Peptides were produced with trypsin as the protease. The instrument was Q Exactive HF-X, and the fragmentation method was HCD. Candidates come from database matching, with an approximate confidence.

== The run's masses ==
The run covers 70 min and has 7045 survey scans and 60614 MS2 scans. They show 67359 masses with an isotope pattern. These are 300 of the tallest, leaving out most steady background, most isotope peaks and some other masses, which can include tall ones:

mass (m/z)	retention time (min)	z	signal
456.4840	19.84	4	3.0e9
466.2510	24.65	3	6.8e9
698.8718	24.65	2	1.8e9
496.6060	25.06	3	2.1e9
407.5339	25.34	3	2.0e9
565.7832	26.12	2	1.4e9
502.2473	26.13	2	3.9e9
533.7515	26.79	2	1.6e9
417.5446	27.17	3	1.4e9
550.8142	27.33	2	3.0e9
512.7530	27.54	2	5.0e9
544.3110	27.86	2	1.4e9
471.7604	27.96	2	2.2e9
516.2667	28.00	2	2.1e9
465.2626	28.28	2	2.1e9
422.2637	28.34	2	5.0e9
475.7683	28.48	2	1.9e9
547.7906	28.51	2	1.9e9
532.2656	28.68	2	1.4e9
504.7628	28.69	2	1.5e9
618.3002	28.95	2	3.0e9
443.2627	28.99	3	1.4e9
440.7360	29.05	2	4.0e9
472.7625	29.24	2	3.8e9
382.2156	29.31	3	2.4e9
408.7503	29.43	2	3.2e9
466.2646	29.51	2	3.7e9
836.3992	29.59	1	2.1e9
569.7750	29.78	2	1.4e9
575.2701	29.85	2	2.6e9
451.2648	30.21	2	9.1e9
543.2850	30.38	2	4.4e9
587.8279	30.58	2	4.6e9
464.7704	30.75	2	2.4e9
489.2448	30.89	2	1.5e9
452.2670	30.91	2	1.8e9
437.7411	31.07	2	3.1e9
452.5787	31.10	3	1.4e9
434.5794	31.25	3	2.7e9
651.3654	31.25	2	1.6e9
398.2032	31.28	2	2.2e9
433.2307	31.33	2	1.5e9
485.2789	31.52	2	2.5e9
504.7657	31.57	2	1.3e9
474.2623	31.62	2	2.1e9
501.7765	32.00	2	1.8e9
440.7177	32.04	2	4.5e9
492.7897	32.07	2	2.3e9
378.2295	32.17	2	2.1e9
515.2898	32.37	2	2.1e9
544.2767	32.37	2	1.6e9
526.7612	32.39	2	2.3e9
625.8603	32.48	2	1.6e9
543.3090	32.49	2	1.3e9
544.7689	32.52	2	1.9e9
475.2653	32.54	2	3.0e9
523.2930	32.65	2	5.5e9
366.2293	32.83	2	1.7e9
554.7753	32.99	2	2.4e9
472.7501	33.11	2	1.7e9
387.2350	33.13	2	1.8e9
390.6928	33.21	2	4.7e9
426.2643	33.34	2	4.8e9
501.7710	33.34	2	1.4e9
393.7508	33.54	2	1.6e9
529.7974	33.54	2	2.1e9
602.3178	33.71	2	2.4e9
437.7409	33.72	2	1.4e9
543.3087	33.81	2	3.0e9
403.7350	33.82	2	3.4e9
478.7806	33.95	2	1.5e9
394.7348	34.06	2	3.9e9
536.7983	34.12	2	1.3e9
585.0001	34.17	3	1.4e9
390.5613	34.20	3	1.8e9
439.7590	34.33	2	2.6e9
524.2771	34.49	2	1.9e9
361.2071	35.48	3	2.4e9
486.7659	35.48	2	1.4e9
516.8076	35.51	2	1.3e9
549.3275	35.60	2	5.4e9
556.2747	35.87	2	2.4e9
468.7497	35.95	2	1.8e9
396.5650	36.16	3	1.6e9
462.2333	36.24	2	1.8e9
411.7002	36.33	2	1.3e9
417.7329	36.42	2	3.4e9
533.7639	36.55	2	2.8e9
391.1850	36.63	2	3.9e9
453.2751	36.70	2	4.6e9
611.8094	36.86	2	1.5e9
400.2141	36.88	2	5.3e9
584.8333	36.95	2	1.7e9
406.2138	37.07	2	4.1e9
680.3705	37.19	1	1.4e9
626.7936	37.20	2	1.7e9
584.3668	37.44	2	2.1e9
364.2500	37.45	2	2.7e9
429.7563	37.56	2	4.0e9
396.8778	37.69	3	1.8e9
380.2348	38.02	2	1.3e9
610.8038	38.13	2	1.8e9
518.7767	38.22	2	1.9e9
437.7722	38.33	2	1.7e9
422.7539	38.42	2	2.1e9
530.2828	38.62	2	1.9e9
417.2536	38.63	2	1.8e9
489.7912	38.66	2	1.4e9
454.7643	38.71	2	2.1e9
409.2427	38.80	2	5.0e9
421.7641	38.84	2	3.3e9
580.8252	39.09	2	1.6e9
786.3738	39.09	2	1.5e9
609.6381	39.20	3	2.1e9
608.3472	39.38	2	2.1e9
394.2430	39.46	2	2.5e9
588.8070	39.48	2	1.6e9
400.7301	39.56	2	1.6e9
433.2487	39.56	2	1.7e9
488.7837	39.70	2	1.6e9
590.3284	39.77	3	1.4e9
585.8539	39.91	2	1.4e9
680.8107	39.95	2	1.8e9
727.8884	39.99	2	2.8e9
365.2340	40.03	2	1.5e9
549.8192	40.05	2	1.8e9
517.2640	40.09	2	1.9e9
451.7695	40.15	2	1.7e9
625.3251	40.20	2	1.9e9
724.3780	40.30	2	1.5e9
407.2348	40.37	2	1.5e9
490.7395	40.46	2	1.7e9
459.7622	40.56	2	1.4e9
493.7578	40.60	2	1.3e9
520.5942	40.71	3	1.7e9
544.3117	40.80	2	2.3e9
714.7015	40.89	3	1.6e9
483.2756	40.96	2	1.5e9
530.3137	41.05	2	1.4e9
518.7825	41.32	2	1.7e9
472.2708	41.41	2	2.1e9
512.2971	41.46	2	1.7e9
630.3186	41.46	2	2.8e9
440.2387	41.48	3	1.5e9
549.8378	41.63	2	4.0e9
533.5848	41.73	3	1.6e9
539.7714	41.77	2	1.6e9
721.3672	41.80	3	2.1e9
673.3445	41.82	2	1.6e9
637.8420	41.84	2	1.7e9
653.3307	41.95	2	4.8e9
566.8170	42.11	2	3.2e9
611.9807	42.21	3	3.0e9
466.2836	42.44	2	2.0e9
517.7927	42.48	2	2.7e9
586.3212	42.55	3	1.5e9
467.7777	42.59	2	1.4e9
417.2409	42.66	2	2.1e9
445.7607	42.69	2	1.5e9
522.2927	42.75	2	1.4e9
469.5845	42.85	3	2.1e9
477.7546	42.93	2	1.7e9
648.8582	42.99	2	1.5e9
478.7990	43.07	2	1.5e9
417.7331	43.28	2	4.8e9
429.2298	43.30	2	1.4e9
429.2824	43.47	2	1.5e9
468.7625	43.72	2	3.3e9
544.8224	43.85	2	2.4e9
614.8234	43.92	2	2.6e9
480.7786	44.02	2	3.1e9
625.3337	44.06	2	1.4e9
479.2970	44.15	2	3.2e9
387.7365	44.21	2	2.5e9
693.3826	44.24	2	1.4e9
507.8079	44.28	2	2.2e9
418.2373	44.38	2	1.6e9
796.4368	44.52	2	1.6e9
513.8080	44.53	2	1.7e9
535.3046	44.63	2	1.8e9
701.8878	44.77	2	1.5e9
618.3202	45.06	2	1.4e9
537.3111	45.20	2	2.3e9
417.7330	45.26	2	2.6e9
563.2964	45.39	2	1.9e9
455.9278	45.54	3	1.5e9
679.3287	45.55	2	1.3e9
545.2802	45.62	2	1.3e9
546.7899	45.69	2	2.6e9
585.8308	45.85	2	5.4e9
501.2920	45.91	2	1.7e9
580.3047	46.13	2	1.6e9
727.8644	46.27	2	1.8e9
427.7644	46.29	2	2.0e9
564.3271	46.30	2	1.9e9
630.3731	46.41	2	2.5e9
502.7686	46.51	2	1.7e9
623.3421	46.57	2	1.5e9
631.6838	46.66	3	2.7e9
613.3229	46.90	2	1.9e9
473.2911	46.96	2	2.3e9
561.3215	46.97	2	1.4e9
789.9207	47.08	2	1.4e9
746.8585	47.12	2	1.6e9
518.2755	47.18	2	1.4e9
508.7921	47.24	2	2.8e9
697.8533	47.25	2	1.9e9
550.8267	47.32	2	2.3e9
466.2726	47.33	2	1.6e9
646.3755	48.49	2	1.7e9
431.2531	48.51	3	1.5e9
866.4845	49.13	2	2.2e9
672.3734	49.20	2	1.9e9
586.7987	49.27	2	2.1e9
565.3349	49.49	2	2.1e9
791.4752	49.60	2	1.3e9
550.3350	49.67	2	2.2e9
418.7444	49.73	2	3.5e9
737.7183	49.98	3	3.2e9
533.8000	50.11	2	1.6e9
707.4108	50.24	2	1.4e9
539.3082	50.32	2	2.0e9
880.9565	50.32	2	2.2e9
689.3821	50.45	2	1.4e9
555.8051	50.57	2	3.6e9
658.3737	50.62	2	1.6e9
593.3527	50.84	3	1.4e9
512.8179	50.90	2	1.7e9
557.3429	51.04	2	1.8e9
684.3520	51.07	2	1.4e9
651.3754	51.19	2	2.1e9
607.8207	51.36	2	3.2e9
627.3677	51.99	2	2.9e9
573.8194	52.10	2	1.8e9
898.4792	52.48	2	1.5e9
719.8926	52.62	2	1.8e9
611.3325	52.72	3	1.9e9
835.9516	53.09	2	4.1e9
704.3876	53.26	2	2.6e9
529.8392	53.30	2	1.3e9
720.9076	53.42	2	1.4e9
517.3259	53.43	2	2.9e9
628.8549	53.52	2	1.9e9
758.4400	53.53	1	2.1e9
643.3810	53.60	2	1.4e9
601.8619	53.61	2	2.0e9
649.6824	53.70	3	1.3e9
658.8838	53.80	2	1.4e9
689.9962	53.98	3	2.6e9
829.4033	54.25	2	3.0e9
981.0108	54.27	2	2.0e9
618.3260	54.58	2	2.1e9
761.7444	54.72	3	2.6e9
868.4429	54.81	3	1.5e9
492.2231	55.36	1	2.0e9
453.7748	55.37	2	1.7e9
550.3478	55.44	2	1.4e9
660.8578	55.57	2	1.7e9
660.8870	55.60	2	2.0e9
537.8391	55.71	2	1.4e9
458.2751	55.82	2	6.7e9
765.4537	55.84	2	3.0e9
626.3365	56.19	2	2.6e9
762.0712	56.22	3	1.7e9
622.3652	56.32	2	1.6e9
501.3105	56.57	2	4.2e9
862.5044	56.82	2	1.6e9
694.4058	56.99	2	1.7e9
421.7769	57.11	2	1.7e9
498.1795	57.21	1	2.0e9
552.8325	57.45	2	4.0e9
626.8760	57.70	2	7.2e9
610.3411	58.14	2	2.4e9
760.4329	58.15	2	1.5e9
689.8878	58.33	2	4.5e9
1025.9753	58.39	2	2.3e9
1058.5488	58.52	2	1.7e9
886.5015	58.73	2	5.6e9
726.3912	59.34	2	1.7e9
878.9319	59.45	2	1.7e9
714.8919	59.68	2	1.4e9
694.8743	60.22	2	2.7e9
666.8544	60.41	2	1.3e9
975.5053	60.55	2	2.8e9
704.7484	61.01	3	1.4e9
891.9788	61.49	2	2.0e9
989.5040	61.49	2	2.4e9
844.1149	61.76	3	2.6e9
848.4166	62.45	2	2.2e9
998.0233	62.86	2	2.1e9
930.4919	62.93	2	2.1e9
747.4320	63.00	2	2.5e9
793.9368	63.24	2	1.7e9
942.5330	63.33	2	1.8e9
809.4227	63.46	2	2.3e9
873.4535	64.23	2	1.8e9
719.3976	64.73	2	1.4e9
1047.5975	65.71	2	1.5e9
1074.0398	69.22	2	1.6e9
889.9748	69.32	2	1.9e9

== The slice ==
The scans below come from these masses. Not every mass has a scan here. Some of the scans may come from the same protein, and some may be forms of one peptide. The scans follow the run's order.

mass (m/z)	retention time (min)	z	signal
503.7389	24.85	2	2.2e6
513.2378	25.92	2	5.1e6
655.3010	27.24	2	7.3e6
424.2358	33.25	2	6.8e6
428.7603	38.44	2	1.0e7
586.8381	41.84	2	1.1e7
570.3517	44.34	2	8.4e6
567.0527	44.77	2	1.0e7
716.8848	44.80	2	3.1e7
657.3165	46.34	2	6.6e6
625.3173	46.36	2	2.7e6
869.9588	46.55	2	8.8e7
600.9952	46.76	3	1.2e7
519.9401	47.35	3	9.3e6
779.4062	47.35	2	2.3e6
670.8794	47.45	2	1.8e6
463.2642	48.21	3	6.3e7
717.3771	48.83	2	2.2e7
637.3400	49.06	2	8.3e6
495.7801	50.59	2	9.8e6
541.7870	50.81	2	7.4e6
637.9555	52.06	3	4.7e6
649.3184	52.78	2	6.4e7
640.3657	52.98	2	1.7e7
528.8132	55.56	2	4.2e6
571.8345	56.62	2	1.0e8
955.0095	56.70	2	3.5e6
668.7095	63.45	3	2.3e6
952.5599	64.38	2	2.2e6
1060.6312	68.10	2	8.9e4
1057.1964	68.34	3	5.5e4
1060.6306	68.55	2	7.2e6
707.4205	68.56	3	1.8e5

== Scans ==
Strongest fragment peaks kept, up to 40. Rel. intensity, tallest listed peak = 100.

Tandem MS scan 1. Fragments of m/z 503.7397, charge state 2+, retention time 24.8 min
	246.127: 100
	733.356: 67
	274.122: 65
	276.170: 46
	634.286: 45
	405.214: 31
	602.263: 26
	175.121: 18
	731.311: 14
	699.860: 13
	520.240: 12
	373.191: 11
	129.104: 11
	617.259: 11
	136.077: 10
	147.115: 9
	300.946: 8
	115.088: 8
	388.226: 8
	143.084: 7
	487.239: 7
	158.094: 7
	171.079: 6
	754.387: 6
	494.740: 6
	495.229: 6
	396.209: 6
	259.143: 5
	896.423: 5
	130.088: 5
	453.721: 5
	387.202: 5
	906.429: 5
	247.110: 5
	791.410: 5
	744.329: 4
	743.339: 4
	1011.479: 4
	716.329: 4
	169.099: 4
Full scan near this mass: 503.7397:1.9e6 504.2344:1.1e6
Assignment: unknown

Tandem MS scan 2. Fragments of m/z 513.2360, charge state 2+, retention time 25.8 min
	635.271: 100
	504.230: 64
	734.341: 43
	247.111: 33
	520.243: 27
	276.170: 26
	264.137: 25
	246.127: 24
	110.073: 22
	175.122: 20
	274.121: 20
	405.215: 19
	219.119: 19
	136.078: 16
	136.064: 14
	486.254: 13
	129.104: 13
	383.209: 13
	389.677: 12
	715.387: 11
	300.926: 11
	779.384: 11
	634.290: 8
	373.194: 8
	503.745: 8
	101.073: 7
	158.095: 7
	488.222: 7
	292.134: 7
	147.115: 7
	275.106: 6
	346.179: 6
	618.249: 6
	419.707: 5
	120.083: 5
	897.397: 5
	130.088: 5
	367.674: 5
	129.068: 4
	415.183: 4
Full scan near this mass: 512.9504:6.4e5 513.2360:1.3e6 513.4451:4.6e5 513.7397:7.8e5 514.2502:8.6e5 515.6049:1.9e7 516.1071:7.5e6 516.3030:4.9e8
Assignment: QYVN[Deamidated]DETR (99%)
From: Pur operon repressor (purR, A0A9Q3SVX8)
Marked peaks: a1 = 101.07, imm(Y) = 136.08, y1-NH3 = 158.10, y1 = 175.12, a2 = 264.14, b2-H2O = 274.12, b2-NH3 = 275.11, y2 = 276.17, b2 = 292.13, y6++ = 367.67, b3-H2O = 373.19, y3 = 405.22, b4-H2O = 488.22, precursor-H2O++ = 504.23, y4 = 520.24, y5-NH3 = 618.25, y5 = 635.27, y6 = 734.34

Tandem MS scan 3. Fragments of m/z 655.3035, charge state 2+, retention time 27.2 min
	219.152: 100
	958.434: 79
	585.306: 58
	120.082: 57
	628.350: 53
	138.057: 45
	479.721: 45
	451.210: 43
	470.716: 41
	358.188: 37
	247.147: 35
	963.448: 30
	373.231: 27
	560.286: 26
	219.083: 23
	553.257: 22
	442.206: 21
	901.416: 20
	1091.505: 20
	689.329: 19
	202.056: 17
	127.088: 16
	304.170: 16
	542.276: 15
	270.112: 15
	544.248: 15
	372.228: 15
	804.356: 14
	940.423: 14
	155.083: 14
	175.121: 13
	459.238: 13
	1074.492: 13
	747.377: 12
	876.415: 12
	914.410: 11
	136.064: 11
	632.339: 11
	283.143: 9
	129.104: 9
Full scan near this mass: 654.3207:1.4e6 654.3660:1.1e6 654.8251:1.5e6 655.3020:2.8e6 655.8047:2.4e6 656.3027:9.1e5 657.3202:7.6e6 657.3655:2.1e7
Assignment: AM[Oxidation]QSEDSDALAR (90%)
From: Acetyltransferase, GNAT family (C122C_0688, A0ABM9V4D2)
Marked peaks: b2-CH4SO = 155.08, y1 = 175.12, b2 = 219.08, b3-CH4SO = 283.14, y6 = 632.34, y7 = 747.38, y8 = 876.42, y9 = 963.45, y10-NH3 = 1074.49, y10 = 1091.51

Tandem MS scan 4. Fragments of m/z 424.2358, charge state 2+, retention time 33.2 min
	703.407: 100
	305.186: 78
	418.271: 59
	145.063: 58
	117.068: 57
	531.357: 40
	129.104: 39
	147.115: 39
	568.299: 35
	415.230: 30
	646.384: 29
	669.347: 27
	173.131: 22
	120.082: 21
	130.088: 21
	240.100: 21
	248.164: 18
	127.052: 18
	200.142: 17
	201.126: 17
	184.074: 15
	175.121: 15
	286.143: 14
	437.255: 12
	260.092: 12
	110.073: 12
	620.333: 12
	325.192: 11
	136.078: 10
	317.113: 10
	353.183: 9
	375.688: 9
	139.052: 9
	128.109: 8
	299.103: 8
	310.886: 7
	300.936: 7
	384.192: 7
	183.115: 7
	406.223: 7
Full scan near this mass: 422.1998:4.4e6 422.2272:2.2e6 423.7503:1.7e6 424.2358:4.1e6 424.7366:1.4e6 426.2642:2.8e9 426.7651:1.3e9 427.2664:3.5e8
Assignment: GSGDILGTK (99%)
From: ATP-dependent DNA helicase RecG (recG, A0A9Q3T037)
Marked peaks: a2 = 117.07, b2-H2O = 127.05, y1-H2O = 129.10, y1-NH3 = 130.09, b2 = 145.06, y1 = 147.12, b3-H2O = 184.07, y4-NH3++ = 201.13, y2 = 248.16, SGD internal = 260.09, GDI internal = 286.14, b4-H2O = 299.10, y3 = 305.19, b4 = 317.11, precursor-H2O++ = 415.23, y4 = 418.27, y5 = 531.36, y6 = 646.38, y7 = 703.41

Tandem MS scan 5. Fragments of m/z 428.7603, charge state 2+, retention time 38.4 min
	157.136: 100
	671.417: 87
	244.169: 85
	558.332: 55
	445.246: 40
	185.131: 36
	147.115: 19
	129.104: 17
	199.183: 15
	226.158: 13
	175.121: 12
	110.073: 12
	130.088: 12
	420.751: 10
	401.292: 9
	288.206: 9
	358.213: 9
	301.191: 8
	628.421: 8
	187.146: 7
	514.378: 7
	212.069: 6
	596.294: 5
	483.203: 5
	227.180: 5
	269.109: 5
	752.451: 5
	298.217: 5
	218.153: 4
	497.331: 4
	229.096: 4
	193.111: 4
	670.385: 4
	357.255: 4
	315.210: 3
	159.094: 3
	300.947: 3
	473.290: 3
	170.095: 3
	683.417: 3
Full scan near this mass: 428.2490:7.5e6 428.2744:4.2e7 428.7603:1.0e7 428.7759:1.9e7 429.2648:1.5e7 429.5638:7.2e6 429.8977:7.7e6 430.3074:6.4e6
Assignment: NNNLILR (90%)
From: Acetyltransferase, GNAT family (C122C_0688, A0ABM9V4D2)
Marked peaks: y1 = 175.12, b2-NH3 = 212.07, b2 = 229.10, y2 = 288.21, y3 = 401.29, y4 = 514.38, y5 = 628.42

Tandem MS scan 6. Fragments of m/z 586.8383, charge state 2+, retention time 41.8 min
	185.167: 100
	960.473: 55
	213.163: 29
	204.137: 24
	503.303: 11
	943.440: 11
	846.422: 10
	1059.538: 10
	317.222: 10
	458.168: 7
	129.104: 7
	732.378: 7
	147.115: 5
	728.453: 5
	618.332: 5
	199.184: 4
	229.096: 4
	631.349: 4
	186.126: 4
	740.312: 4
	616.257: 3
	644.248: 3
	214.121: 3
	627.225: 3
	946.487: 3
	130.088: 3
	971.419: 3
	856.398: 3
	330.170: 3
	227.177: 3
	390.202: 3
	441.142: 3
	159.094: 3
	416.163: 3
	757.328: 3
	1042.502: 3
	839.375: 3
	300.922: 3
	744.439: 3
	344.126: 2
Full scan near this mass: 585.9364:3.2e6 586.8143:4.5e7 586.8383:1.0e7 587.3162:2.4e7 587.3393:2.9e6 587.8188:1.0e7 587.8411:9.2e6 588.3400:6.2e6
Assignment: VISEILQDQK (99%)
From: ATP-dependent DNA helicase RecG (recG, A0A9Q3T037)
Marked peaks: y1-H2O = 129.10, y1-NH3 = 130.09, y1 = 147.12, a2 = 185.17, b2 = 213.16, ISE internal = 330.17, y3 = 390.20, y5 = 631.35, y6 = 744.44
Likely also present: IVNNNDWLGK/2 at m/z 586.81, with y2 = 204.14, y3 = 317.22, y4 = 503.30, y5 = 618.33, y6 = 732.38, y7 = 846.42, y8 = 960.47, y9 = 1059.54

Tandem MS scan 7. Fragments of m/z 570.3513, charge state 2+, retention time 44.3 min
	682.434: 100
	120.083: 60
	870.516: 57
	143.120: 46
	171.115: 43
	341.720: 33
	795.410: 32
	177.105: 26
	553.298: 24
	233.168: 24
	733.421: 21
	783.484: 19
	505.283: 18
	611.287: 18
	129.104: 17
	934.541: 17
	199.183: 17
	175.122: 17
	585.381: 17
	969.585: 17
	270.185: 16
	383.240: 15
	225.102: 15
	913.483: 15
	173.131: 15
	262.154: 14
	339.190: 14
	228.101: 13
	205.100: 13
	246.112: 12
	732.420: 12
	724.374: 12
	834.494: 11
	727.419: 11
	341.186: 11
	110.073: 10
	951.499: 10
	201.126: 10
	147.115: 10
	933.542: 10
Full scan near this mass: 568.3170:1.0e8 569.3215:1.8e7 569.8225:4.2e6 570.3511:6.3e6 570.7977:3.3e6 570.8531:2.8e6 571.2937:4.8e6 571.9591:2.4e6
Assignment: GIVSTPPVITR (99%)
From: ATP-dependent DNA helicase RecG (recG, A0A9Q3T037)
Marked peaks: a2 = 143.12, b2 = 171.12, y1 = 175.12, b3 = 270.19, y6++ = 341.72, y7-H2O++ = 383.24, y5 = 585.38, y6 = 682.43, y7 = 783.48, y8 = 870.52, y9 = 969.59
Likely also present: TSGVAISFDSR/2 at m/z 570.30, with b3 = 246.11, y2 = 262.15, y5 = 611.29, y6 = 724.37, y7 = 795.41, y9 = 951.50

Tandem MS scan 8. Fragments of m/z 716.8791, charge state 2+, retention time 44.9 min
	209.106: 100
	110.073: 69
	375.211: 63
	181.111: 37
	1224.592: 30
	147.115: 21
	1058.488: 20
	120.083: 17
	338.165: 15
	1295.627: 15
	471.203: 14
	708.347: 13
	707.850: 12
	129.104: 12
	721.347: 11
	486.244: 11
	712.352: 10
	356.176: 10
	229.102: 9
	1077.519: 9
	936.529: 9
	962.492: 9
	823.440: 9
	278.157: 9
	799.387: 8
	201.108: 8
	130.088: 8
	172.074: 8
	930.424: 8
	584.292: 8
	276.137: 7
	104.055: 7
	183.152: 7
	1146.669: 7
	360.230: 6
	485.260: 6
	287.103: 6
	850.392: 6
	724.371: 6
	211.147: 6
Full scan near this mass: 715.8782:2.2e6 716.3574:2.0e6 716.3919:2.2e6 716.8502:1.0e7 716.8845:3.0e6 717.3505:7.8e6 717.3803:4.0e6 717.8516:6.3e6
Assignment: NGDPIIVTAGNYAK (90%)
From: Pur operon repressor (purR, A0A9Q3SVX8)
Marked peaks: y1-H2O = 129.10, y1-NH3 = 130.09, y1 = 147.12, b2 = 172.07, b3 = 287.10, y7 = 724.37, y8 = 823.44, y9 = 936.53, y11 = 1146.67
Likely also present: HAFDLQSMQPMK/2 at m/z 716.85, with b2 = 209.11, y2 = 278.16, b3 = 356.18, y3 = 375.21, b4 = 471.20, b5 = 584.29, b6 = 712.35, y6 = 721.35, b7 = 799.39, b8 = 930.42, y8 = 962.49, b9 = 1058.49, y9 = 1077.52, y10 = 1224.59, y11 = 1295.63

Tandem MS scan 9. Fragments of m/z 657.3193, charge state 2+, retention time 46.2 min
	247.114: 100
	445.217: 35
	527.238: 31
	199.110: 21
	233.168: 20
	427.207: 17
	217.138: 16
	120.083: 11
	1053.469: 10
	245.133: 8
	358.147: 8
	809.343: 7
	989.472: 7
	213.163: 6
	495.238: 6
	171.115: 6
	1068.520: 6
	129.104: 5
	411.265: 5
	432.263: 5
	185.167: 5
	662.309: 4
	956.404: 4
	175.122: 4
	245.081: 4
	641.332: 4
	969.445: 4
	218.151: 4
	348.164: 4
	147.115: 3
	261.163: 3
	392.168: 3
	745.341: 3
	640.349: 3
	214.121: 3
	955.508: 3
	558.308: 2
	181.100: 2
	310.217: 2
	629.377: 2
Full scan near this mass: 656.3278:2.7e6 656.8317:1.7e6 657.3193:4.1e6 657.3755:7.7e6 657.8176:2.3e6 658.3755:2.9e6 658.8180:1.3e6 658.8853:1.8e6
Assignment: FIPFM[Oxidation]AEDEAK (99%)
From: Pur operon repressor (purR, A0A9Q3SVX8)
Marked peaks: imm(F) = 120.08, y1-H2O = 129.10, y1 = 147.12, y2 = 218.15, a2 = 233.17, b2 = 261.16, PFM[Oxidation] internal = 392.17, y9-CH4SO++ = 495.24, y9++ = 527.24, y6 = 662.31, y7-CH4SO = 745.34, y7 = 809.34, y9-CH4SO = 989.47, y9 = 1053.47

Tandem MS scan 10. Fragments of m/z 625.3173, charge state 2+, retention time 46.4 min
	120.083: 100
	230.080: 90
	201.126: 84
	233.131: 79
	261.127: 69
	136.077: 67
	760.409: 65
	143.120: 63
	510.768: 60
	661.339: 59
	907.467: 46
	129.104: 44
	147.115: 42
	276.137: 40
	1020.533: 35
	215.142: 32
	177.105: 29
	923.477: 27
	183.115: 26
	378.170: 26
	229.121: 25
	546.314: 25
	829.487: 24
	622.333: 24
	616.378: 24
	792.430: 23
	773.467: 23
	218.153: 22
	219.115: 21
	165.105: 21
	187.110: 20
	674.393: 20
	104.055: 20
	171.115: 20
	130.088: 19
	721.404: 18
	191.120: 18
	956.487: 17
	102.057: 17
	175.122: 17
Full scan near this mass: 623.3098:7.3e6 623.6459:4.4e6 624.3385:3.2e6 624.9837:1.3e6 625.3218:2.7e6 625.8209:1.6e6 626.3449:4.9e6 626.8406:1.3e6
Assignment: DNIDAVMTAATK (98%)
From: Pur operon repressor (purR, A0A9Q3SVX8)
Marked peaks: imm(M) = 104.06, y1-H2O = 129.10, y1-NH3 = 130.09, y1 = 147.12, b2 = 230.08, y10++ = 510.77, y6 = 622.33, y7 = 721.40, y8 = 792.43, y9 = 907.47, y10 = 1020.53

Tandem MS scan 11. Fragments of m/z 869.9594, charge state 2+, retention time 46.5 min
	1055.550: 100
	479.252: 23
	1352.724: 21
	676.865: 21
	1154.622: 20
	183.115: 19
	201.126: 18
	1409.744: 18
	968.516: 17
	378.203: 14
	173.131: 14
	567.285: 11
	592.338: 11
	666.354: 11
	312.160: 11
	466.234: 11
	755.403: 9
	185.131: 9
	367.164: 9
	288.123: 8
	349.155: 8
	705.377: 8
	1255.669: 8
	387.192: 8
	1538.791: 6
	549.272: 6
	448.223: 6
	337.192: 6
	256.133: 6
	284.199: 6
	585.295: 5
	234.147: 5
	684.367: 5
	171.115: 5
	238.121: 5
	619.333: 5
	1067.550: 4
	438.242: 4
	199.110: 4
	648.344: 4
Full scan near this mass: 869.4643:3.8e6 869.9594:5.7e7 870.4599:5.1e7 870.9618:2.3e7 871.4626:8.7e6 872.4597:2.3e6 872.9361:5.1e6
Assignment: VTEGPTVSVNYLTGSSK (99%)
From: Pur operon repressor (purR, A0A9Q3SVX8)
Marked peaks: PT-CO internal = 171.12, a2 = 173.13, b2-H2O = 183.12, PT internal = 199.11, b2 = 201.13, y2 = 234.15, GPT-H2O internal = 238.12, GPT internal = 256.13, TEG internal = 288.12, b3-H2O = 312.16, y4 = 378.20, b4 = 387.19, b5-H2O = 466.23, y5 = 479.25, b6-H2O = 567.29, b6 = 585.30, y6 = 592.34, y12-H2O++ = 619.33, b7-H2O = 666.35, y13++ = 676.87, b7 = 684.37, y14++ = 705.38, y7 = 755.40, y9 = 968.52, y10 = 1055.55, y11 = 1154.62, y12 = 1255.67, y13 = 1352.72, y14 = 1409.74, y15 = 1538.79

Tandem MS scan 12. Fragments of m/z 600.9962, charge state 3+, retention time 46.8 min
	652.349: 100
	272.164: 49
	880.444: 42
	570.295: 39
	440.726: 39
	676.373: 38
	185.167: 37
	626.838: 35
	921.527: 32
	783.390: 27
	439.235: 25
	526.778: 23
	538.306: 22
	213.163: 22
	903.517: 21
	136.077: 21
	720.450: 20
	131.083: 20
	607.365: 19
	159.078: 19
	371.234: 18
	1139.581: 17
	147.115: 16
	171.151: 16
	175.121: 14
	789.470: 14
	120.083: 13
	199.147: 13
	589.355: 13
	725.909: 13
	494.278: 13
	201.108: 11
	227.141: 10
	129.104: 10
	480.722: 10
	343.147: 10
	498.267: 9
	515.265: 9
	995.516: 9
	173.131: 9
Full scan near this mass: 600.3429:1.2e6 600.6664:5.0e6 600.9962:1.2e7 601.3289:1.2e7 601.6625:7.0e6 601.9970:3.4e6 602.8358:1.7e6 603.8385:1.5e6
Assignment: VVAHSILSNPMNVTYR (99%)
From: Acetyltransferase, GNAT family (C122C_0688, A0ABM9V4D2)
Marked peaks: imm(Y) = 136.08, a2 = 171.15, y1 = 175.12, b2 = 199.15, NPM internal = 343.15, y3 = 439.24, y7++ = 440.73, b5 = 494.28, y4 = 538.31, b6-H2O = 589.36, b6 = 607.37, y5 = 652.35, b7 = 720.45, y6 = 783.39, b8-H2O = 789.47, y7 = 880.44, b9-H2O = 903.52, b9 = 921.53

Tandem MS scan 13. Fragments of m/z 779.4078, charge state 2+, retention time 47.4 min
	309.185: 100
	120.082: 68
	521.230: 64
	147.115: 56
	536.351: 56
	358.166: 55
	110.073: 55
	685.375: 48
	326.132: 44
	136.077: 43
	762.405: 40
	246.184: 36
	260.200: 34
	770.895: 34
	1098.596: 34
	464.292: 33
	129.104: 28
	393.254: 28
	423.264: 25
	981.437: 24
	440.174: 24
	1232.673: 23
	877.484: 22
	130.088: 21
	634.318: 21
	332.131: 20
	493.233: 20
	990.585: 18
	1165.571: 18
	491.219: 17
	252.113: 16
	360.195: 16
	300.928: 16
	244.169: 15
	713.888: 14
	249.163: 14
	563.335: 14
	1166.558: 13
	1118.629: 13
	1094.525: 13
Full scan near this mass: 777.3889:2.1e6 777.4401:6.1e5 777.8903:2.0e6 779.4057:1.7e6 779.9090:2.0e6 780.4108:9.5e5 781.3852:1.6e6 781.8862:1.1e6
Assignment: MGHNQLDNAIAFVK (99%)
From: ATP-dependent DNA helicase RecG (recG, A0A9Q3T037)
Marked peaks: imm(H) = 110.07, imm(F) = 120.08, y1-H2O = 129.10, y1-NH3 = 130.09, y1 = 147.12, y2 = 246.18, HN internal = 252.11, b3 = 326.13, y3 = 393.25, b4 = 440.17, y4 = 464.29, b9++ = 491.22, y12++ = 685.38, y13++ = 713.89, precursor-NH3++ = 770.90, y8 = 877.48, b9 = 981.44, y9 = 990.59, b10 = 1094.53, y10 = 1118.63, b11 = 1165.57, y11 = 1232.67

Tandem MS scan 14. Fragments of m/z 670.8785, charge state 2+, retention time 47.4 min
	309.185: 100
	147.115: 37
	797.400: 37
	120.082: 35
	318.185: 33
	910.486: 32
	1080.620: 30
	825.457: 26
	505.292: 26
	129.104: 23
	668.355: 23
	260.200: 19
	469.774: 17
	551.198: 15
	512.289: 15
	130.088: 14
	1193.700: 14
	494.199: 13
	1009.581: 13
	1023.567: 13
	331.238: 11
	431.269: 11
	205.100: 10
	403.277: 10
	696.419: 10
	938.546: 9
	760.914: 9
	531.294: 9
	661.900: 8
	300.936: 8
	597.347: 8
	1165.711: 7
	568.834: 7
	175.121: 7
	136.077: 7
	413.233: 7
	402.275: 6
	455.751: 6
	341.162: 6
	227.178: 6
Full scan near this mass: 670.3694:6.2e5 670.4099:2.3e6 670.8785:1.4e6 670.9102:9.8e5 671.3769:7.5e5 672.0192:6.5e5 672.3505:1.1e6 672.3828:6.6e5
Assignment: FGLLIEHENIR (99%)
From: ATP-dependent DNA helicase RecG (recG, A0A9Q3T037)
Marked peaks: imm(F) = 120.08, y1 = 175.12, b2 = 205.10, b3 = 318.19, a4 = 403.28, b4 = 431.27, y7++ = 455.75, y8++ = 512.29, y4 = 531.29, y9++ = 568.83, y10++ = 597.35, y5 = 668.36, y6 = 797.40, y7 = 910.49, y8 = 1023.57
Likely also present: RLLTPDEIAAIK/2 at m/z 670.41, with y1 = 147.12, y2 = 260.20, y3 = 331.24, y4 = 402.28, b7 = 825.46, b8 = 938.55, b9 = 1009.58, b10 = 1080.62, b11 = 1193.70

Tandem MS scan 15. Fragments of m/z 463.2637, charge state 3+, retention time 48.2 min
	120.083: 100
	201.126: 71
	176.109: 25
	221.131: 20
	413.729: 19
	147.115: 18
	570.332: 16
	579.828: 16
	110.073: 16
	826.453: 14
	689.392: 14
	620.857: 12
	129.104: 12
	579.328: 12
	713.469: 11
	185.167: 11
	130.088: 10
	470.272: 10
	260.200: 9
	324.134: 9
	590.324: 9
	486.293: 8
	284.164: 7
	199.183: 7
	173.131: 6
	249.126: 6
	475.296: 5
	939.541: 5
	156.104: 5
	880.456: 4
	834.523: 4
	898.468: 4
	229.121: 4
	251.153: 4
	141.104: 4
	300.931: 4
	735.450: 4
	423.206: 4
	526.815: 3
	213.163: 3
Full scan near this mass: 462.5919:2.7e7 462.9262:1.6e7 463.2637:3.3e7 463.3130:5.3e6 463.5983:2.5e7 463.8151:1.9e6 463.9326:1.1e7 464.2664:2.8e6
Assignment: FTSLLHVDTNLK (99%)
From: Pur operon repressor (purR, A0A9Q3SVX8)
Marked peaks: imm(H) = 110.07, imm(F) = 120.08, y1-H2O = 129.10, y1-NH3 = 130.09, y1 = 147.12, SL-CO internal = 173.13, SL internal = 201.13, a2 = 221.13, b2 = 249.13, LH internal = 251.15, y2 = 260.20, y7++ = 413.73, y8++ = 470.27, y4 = 475.30, y9++ = 526.82, y10++ = 570.33, y5 = 590.32, y11++ = 620.86, y6 = 689.39, y7 = 826.45, y8 = 939.54

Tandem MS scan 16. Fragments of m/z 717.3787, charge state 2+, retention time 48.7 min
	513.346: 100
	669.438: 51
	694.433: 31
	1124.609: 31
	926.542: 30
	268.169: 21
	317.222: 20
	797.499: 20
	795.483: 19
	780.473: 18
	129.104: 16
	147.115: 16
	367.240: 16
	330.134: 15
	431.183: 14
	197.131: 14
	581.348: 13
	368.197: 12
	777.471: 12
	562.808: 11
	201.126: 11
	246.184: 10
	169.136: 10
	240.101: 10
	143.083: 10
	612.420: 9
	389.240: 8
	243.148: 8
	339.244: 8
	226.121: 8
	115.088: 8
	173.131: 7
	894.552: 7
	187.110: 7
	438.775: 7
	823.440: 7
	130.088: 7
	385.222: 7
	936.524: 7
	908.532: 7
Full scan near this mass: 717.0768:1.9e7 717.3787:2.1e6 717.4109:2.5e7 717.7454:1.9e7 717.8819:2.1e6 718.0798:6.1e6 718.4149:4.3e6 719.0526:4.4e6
Against scan 8, this peptide measures about 1.00 Da heavier. Recurring here: that scan's y1, y8 and y9.
Assignment: N[Deamidated]GDPIIVTAGNYAK (55%) or none of these (45%)
From: Pur operon repressor (purR, A0A9Q3SVX8), if the peptide is right
Marked peaks: y1-H2O = 129.10, y1-NH3 = 130.09, y1 = 147.12, y2-NH3 = 201.13, y8 = 823.44, y9 = 936.52

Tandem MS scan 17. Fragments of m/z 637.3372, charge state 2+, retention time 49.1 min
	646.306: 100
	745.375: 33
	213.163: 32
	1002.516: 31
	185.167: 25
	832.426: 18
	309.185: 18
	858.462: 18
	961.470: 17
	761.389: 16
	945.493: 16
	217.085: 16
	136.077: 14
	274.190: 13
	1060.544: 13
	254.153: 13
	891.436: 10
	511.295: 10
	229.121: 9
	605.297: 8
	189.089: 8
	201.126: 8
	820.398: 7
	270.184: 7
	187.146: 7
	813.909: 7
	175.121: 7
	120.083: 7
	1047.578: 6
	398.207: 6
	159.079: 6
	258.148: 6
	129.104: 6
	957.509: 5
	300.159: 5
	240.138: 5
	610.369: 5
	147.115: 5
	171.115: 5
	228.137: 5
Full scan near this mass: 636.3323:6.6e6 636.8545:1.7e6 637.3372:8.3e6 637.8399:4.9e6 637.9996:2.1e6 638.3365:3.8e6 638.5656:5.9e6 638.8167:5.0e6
Assignment: GTLGSLVPENMR (90%)
From: ATP-dependent DNA helicase RecG (recG, A0A9Q3T037)
Marked peaks: b2 = 159.08, LG internal = 171.12, y1 = 175.12, SL internal = 201.13, LGS-H2O internal = 240.14, b3-H2O = 254.15, LGS internal = 258.15, b5-H2O = 398.21, b6-H2O = 511.30, b7-H2O = 610.37, y5 = 646.31, y6 = 745.38, y7 = 858.46, y8 = 945.49, y9 = 1002.52
Likely also present: VLVEAGVSEDVR/2 at m/z 636.85, with b2 = 213.16, y2 = 274.19, y5 = 605.30, y7 = 761.39, y8 = 832.43, y9 = 961.47, y10 = 1060.54

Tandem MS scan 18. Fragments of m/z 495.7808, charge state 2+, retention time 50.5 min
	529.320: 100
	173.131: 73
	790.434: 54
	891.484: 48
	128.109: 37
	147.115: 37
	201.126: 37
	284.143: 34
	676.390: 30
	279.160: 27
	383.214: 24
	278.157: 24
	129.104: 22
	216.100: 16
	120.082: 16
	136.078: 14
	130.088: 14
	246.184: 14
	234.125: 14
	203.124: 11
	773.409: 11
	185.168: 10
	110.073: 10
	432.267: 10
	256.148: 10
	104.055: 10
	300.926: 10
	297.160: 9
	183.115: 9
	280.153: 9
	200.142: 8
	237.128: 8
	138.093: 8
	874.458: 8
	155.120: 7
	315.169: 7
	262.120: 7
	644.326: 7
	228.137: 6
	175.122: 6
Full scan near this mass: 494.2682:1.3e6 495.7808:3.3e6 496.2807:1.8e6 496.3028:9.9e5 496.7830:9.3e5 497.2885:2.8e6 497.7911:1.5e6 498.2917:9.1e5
Assignment: VTNFPWVK (99%)
From: Acetyltransferase, GNAT family (C122C_0688, A0ABM9V4D2)
Marked peaks: imm(F) = 120.08, y1-H2O = 129.10, y1-NH3 = 130.09, y1 = 147.12, a2 = 173.13, b2-H2O = 183.12, b2 = 201.13, TN internal = 216.10, NF-CO internal = 234.13, y2 = 246.18, PW-CO internal = 256.15, NF internal = 262.12, PW internal = 284.14, b3-H2O = 297.16, b3 = 315.17, PWV internal = 383.21, y3 = 432.27, y4 = 529.32, y5 = 676.39, y6-NH3 = 773.41, y6 = 790.43, y7-NH3 = 874.46, y7 = 891.48

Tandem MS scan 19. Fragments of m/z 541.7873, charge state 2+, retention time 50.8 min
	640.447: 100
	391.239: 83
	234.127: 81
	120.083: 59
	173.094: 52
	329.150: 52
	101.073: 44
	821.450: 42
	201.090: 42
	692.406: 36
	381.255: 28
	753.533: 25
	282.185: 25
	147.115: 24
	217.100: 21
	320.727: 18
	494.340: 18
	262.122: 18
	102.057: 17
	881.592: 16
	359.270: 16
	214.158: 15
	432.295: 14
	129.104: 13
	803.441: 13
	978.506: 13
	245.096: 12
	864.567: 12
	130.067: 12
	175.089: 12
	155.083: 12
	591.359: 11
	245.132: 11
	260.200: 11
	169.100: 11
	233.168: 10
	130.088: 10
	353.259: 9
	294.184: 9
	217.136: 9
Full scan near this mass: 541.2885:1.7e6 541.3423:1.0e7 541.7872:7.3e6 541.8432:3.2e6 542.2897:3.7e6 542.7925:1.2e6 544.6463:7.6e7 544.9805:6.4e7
Assignment: NFETSLPFK (99%)
From: ATP-dependent DNA helicase RecG (recG, A0A9Q3T037)
Marked peaks: imm(E) = 102.06, imm(F) = 120.08, y1-H2O = 129.10, y1-NH3 = 130.09, y1 = 147.12, a2 = 234.13, b2-NH3 = 245.10, b2 = 262.12, y2 = 294.18, y3 = 391.24, y5 = 591.36, y6 = 692.41, y7-H2O = 803.44, y7 = 821.45

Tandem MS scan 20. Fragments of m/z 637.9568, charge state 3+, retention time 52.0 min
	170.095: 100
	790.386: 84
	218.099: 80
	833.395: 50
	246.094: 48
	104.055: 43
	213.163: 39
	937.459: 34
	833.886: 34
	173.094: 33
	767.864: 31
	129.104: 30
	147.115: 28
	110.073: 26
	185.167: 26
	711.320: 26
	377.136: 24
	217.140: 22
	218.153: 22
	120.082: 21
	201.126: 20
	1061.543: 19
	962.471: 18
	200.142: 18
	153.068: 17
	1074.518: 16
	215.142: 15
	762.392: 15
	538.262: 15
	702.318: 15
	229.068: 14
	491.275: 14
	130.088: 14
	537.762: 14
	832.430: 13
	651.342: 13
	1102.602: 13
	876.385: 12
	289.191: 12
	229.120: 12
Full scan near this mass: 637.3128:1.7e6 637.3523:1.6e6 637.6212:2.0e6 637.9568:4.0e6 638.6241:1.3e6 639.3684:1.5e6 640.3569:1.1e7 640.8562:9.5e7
Assignment: NMMIESMHFPSDMAAAK selected as M+1 (99%)
From: ATP-dependent DNA helicase RecG (recG, A0A9Q3T037)
Marked peaks: imm(M) = 104.06, imm(H) = 110.07, imm(F) = 120.08, y1-H2O = 129.10, y1-NH3 = 130.09, y1 = 147.12, y2-H2O = 200.14, y2-NH3 = 201.13, a2 = 218.10, y2 = 218.15, b2-NH3 = 229.07, b2 = 246.09, y3 = 289.19, b3 = 377.14, y5 = 491.28, y10++ = 537.76, y10++ M+1 = 538.26, y13-H2O++ = 702.32, y13++ = 711.32, y14++ = 767.86, y8 = 790.39, y9 = 937.46, y10 = 1074.52

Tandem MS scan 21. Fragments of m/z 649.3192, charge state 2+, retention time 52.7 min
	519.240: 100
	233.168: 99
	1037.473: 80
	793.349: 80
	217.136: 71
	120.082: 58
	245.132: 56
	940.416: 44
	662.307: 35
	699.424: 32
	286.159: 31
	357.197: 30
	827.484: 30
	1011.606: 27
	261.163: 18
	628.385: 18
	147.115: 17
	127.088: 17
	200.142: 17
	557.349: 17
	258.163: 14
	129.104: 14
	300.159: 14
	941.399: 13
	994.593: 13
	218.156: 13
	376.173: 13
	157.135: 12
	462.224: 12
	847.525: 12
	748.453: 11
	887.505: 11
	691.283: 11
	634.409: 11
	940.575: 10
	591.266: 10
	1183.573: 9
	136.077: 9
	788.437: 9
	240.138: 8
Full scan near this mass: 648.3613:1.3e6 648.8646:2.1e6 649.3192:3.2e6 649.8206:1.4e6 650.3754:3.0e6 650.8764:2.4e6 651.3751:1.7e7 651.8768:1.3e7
Against scan 9, this peptide measures about 16.00 Da lighter. The peaks in common include that scan's b2, y1 and y6. Shifted by that mass, divided by the ion's charge: scan 9's y7 to 793.35, y9 to 1037.47, y9++ to 519.24.
Assignment: FIPFMAEDEAK (99%)
From: Pur operon repressor (purR, A0A9Q3SVX8)
Marked peaks: imm(F) = 120.08, y1-H2O = 129.10, y1 = 147.12, y2-H2O = 200.14, PF-CO internal = 217.14, a2 = 233.17, PF internal = 245.13, b2 = 261.16, PFM internal = 376.17, y4 = 462.22, y9++ = 519.24, y5 = 591.27, y6 = 662.31, PFMAED internal = 691.28, y7 = 793.35, y8 = 940.42, y9 = 1037.47

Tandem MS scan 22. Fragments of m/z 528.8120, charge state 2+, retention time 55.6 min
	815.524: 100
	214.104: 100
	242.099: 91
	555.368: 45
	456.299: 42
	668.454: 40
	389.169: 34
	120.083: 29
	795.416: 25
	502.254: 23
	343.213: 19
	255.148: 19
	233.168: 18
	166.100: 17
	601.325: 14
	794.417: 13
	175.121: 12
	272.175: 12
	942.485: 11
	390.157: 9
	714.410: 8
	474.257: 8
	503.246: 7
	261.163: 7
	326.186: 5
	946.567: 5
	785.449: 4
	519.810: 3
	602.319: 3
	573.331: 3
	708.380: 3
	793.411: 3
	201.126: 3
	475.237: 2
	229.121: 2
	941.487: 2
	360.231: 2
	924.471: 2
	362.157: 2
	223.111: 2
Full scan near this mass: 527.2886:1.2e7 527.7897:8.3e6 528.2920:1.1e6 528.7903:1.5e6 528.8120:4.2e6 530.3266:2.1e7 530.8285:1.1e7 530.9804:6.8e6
Assignment: no peptide assigned

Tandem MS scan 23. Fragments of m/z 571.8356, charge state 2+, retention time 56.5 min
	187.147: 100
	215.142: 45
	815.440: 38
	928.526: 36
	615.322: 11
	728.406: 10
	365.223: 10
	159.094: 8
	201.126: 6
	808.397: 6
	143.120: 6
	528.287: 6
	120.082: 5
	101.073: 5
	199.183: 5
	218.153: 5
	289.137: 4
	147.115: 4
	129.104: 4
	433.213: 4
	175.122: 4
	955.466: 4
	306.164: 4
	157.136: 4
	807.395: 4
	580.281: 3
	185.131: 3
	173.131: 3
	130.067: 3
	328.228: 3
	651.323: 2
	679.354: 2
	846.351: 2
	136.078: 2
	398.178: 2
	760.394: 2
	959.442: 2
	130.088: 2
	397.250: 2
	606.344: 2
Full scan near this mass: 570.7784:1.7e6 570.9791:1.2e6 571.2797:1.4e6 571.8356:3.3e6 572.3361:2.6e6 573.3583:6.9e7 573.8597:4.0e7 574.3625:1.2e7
Assignment: TLISLSYFAK (99%)
From: Pur operon repressor (purR, A0A9Q3SVX8)
Marked peaks: imm(F) = 120.08, y1-H2O = 129.10, y1-NH3 = 130.09, imm(Y) = 136.08, y1 = 147.12, a2 = 187.15, y2-NH3 = 201.13, b2 = 215.14, y2 = 218.15, b3 = 328.23, y3 = 365.22, b4-H2O = 397.25, SYF internal = 398.18, y4 = 528.29, y5 = 615.32, y6 = 728.41, y7 = 815.44, y8 = 928.53

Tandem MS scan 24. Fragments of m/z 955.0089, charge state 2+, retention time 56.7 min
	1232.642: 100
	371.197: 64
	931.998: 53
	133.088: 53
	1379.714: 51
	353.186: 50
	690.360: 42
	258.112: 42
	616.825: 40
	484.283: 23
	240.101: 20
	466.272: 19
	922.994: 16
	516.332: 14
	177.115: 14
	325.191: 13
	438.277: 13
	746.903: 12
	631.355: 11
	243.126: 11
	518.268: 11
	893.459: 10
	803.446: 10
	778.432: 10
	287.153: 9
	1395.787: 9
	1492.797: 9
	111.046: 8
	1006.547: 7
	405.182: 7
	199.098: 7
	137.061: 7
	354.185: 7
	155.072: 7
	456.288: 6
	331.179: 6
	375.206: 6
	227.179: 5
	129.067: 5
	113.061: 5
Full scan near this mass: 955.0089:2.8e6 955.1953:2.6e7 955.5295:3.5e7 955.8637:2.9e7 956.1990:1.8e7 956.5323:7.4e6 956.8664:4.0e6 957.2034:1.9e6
Assignment: ENGVNPDILAMTATPIPR (60%) or none of these (40%)
From: ATP-dependent DNA helicase RecG (recG, A0A9Q3T037), if the peptide is right
Marked peaks: y14-NH3++ = 746.90, y13 = 1395.79, y14-NH3 = 1492.80

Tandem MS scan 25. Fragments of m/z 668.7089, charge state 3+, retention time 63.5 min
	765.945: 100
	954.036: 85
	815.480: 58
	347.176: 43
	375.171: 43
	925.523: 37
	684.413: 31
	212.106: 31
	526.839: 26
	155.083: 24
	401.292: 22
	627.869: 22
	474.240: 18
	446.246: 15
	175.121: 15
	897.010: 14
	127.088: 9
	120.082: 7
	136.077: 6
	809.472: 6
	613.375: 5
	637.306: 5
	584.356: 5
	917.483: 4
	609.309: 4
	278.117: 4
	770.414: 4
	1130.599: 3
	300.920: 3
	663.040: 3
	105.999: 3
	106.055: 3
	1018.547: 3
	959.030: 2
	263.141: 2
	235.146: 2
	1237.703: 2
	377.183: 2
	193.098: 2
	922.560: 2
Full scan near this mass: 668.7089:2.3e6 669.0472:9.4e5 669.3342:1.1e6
Assignment: PGGYVYLSDLLGRPDILR (99%)
From: Pur operon repressor (purR, A0A9Q3SVX8)
Marked peaks: a2 = 127.09, imm(Y) = 136.08, b2 = 155.08, y1 = 175.12, b3 = 212.11, YV-CO internal = 235.15, YV internal = 263.14, GGY internal = 278.12, a4 = 347.18, b4 = 375.17, y3 = 401.29, a5 = 446.25, b5 = 474.24, y9++ = 526.84, y10++ = 584.36, a6 = 609.31, y5 = 613.38, y11++ = 627.87, b6 = 637.31, precursor-NH3+++ = 663.04, y12++ = 684.41, y13++ = 765.95, y7-NH3 = 809.47, y14++ = 815.48, y15++ = 897.01, y8-NH3 = 922.56, y16++ = 925.52, y17++ = 954.04, y11-NH3 = 1237.70

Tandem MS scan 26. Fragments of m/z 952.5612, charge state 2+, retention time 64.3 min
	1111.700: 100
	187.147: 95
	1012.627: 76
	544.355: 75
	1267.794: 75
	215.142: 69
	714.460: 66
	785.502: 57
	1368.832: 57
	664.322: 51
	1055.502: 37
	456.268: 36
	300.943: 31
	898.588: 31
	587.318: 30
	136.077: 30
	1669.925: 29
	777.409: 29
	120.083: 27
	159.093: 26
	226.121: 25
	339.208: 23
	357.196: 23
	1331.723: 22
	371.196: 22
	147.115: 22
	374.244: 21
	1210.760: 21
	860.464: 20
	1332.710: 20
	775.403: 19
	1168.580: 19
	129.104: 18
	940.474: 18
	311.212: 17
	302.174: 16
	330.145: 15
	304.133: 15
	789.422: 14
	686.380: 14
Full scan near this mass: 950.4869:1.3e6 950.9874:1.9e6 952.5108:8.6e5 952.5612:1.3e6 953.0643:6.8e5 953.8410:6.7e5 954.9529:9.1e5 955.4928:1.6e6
Assignment: TISSFTGVVNLAGIGLNLK (99%)
From: Membrane protein YeiH (C122C_1686, A0ABM9V7T2)
Marked peaks: imm(F) = 120.08, y1-H2O = 129.10, y1 = 147.12, a2 = 187.15, b2 = 215.14, b3 = 302.17, b4-H2O = 371.20, y3 = 374.24, y5 = 544.36, y7 = 714.46, b8-H2O = 775.40, y8 = 785.50, y9 = 898.59, y10 = 1012.63, y11 = 1111.70, y12 = 1210.76, y13 = 1267.79, y14 = 1368.83

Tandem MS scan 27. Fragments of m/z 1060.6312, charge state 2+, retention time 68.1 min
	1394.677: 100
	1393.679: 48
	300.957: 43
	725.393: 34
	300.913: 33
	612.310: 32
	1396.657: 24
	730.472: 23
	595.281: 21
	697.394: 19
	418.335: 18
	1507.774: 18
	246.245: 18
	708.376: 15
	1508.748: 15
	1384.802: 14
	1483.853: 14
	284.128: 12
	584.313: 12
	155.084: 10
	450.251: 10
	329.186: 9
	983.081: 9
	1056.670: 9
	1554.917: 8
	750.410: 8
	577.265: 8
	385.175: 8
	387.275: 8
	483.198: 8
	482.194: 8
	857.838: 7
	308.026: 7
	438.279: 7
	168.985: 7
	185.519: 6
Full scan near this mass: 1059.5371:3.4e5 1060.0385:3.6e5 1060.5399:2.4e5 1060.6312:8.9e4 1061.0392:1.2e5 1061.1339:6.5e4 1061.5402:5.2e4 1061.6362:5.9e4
Assignment: GVPLAQAVAEQLNVPFVIVR (90%)
From: Pur operon repressor (purR, A0A9Q3SVX8)
Marked peaks: y3 = 387.28, b5 = 438.28, y6 = 730.47, y9 = 1056.67, y12 = 1384.80, y13 = 1483.85, y14 = 1554.92

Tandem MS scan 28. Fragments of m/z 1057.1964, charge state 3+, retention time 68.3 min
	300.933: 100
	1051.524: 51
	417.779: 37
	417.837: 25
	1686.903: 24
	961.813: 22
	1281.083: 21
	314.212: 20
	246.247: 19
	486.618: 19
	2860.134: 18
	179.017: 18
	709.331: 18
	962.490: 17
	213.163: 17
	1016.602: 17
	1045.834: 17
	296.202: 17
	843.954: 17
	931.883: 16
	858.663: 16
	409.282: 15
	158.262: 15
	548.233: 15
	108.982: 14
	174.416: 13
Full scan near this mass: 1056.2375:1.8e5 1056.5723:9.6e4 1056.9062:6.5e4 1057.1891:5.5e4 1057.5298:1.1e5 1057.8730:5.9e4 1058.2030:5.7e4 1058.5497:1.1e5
Assignment: unassigned

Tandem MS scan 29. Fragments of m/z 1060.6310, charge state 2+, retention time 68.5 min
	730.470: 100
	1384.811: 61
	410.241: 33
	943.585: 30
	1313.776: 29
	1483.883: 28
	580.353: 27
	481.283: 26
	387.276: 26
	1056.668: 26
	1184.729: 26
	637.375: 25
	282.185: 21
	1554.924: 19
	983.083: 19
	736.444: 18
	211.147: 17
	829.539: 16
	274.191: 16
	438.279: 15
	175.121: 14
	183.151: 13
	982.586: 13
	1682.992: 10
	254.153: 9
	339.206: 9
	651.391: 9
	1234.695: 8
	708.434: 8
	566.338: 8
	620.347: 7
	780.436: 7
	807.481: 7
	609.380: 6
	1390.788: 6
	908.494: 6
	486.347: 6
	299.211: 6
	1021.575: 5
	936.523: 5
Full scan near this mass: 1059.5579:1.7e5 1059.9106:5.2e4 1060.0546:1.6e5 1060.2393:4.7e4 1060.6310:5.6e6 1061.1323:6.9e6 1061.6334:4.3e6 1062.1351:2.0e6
The same precursor as scan 27 and at about the same time. The peaks in common include that scan's b5, y3, y6, y9, y12, y13 and y14.
Assignment: GVPLAQAVAEQLNVPFVIVR (99%)
From: Pur operon repressor (purR, A0A9Q3SVX8)
Marked peaks: y1 = 175.12, PL-CO internal = 183.15, PL internal = 211.15, b3 = 254.15, y2 = 274.19, PLA internal = 282.19, y3 = 387.28, b5 = 438.28, PLAQA internal = 481.28, y4 = 486.35, b6 = 566.34, PLAQAV internal = 580.35, a7 = 609.38, b7-NH3 = 620.35, b7 = 637.38, y6 = 730.47, b8 = 736.44, b9 = 807.48, y7 = 829.54, b10 = 936.52, y8 = 943.59, y18++ = 982.59, y18++ M+1 = 983.08, y9 = 1056.67, y10 = 1184.73, y11 = 1313.78, y12 = 1384.81, b14 = 1390.79, y13 = 1483.88, y14 = 1554.92, y15 = 1682.99

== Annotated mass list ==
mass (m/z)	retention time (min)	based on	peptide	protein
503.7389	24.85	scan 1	no label	-
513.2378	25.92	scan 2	QYVN[Deamidated]DETR	purR
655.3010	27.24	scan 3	AM[Oxidation]QSEDSDALAR	Acetyltransferase, GNAT family (A0ABM9V4D2)
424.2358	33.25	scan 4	GSGDILGTK	recG
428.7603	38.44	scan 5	NNNLILR	Acetyltransferase, GNAT family (A0ABM9V4D2)
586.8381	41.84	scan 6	VISEILQDQK	recG
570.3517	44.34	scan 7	GIVSTPPVITR	recG
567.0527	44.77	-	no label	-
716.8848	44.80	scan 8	NGDPIIVTAGNYAK	purR
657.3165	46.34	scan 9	FIPFM[Oxidation]AEDEAK	purR
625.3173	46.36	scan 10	DNIDAVMTAATK	purR
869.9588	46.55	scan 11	VTEGPTVSVNYLTGSSK	purR
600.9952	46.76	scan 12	VVAHSILSNPMNVTYR	Acetyltransferase, GNAT family (A0ABM9V4D2)
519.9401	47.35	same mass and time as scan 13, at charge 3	MGHNQLDNAIAFVK	recG
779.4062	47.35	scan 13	MGHNQLDNAIAFVK	recG
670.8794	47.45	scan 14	FGLLIEHENIR	recG
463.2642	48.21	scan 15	FTSLLHVDTNLK	purR
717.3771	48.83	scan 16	N[Deamidated]GDPIIVTAGNYAK (uncertain)	purR, if the peptide is right
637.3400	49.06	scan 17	GTLGSLVPENMR	recG
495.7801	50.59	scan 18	VTNFPWVK	Acetyltransferase, GNAT family (A0ABM9V4D2)
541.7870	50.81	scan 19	NFETSLPFK	recG
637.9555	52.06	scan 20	NMMIESMHFPSDMAAAK selected as M+1	recG
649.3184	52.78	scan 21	FIPFMAEDEAK	purR
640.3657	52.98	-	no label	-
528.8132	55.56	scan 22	no label	-
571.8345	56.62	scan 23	TLISLSYFAK	purR
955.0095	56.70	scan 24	ENGVNPDILAMTATPIPR (uncertain)	recG, if the peptide is right
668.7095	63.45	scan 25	PGGYVYLSDLLGRPDILR	purR
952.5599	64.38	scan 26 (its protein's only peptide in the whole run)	TISSFTGVVNLAGIGLNLK	Membrane protein YeiH (A0ABM9V7T2) (rests on one peptide)
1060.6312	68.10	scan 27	GVPLAQAVAEQLNVPFVIVR	purR
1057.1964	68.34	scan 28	no label	-
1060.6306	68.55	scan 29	GVPLAQAVAEQLNVPFVIVR	purR
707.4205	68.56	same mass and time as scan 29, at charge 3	GVPLAQAVAEQLNVPFVIVR	purR

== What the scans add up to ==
- Scans 2, 8, 9, 10, 11, 15, 21, 23, 25, 27 and 29: 9 peptides of Pur operon repressor (purR, A0A9Q3SVX8). These scans cover residues 22-31, 71-81, 89-96, 99-116, 129-160, 165-181 and 245-270 of its 277 residues. Scan 16 may belong here too.
- Scans 3, 5, 12 and 18: 4 peptides of Acetyltransferase, GNAT family (C122C_0688, A0ABM9V4D2). These scans cover residues 10-28, 35-42 and 132-147 of its 152 residues.
- Scans 4, 6, 7, 13, 14, 17, 19 and 20: 8 peptides of ATP-dependent DNA helicase RecG (recG, A0A9Q3T037). These scans cover residues 62-72, 81-91, 164-175, 184-200, 242-250, 258-267, 443-456 and 609-617 of its 676 residues. Scan 24 may belong here too.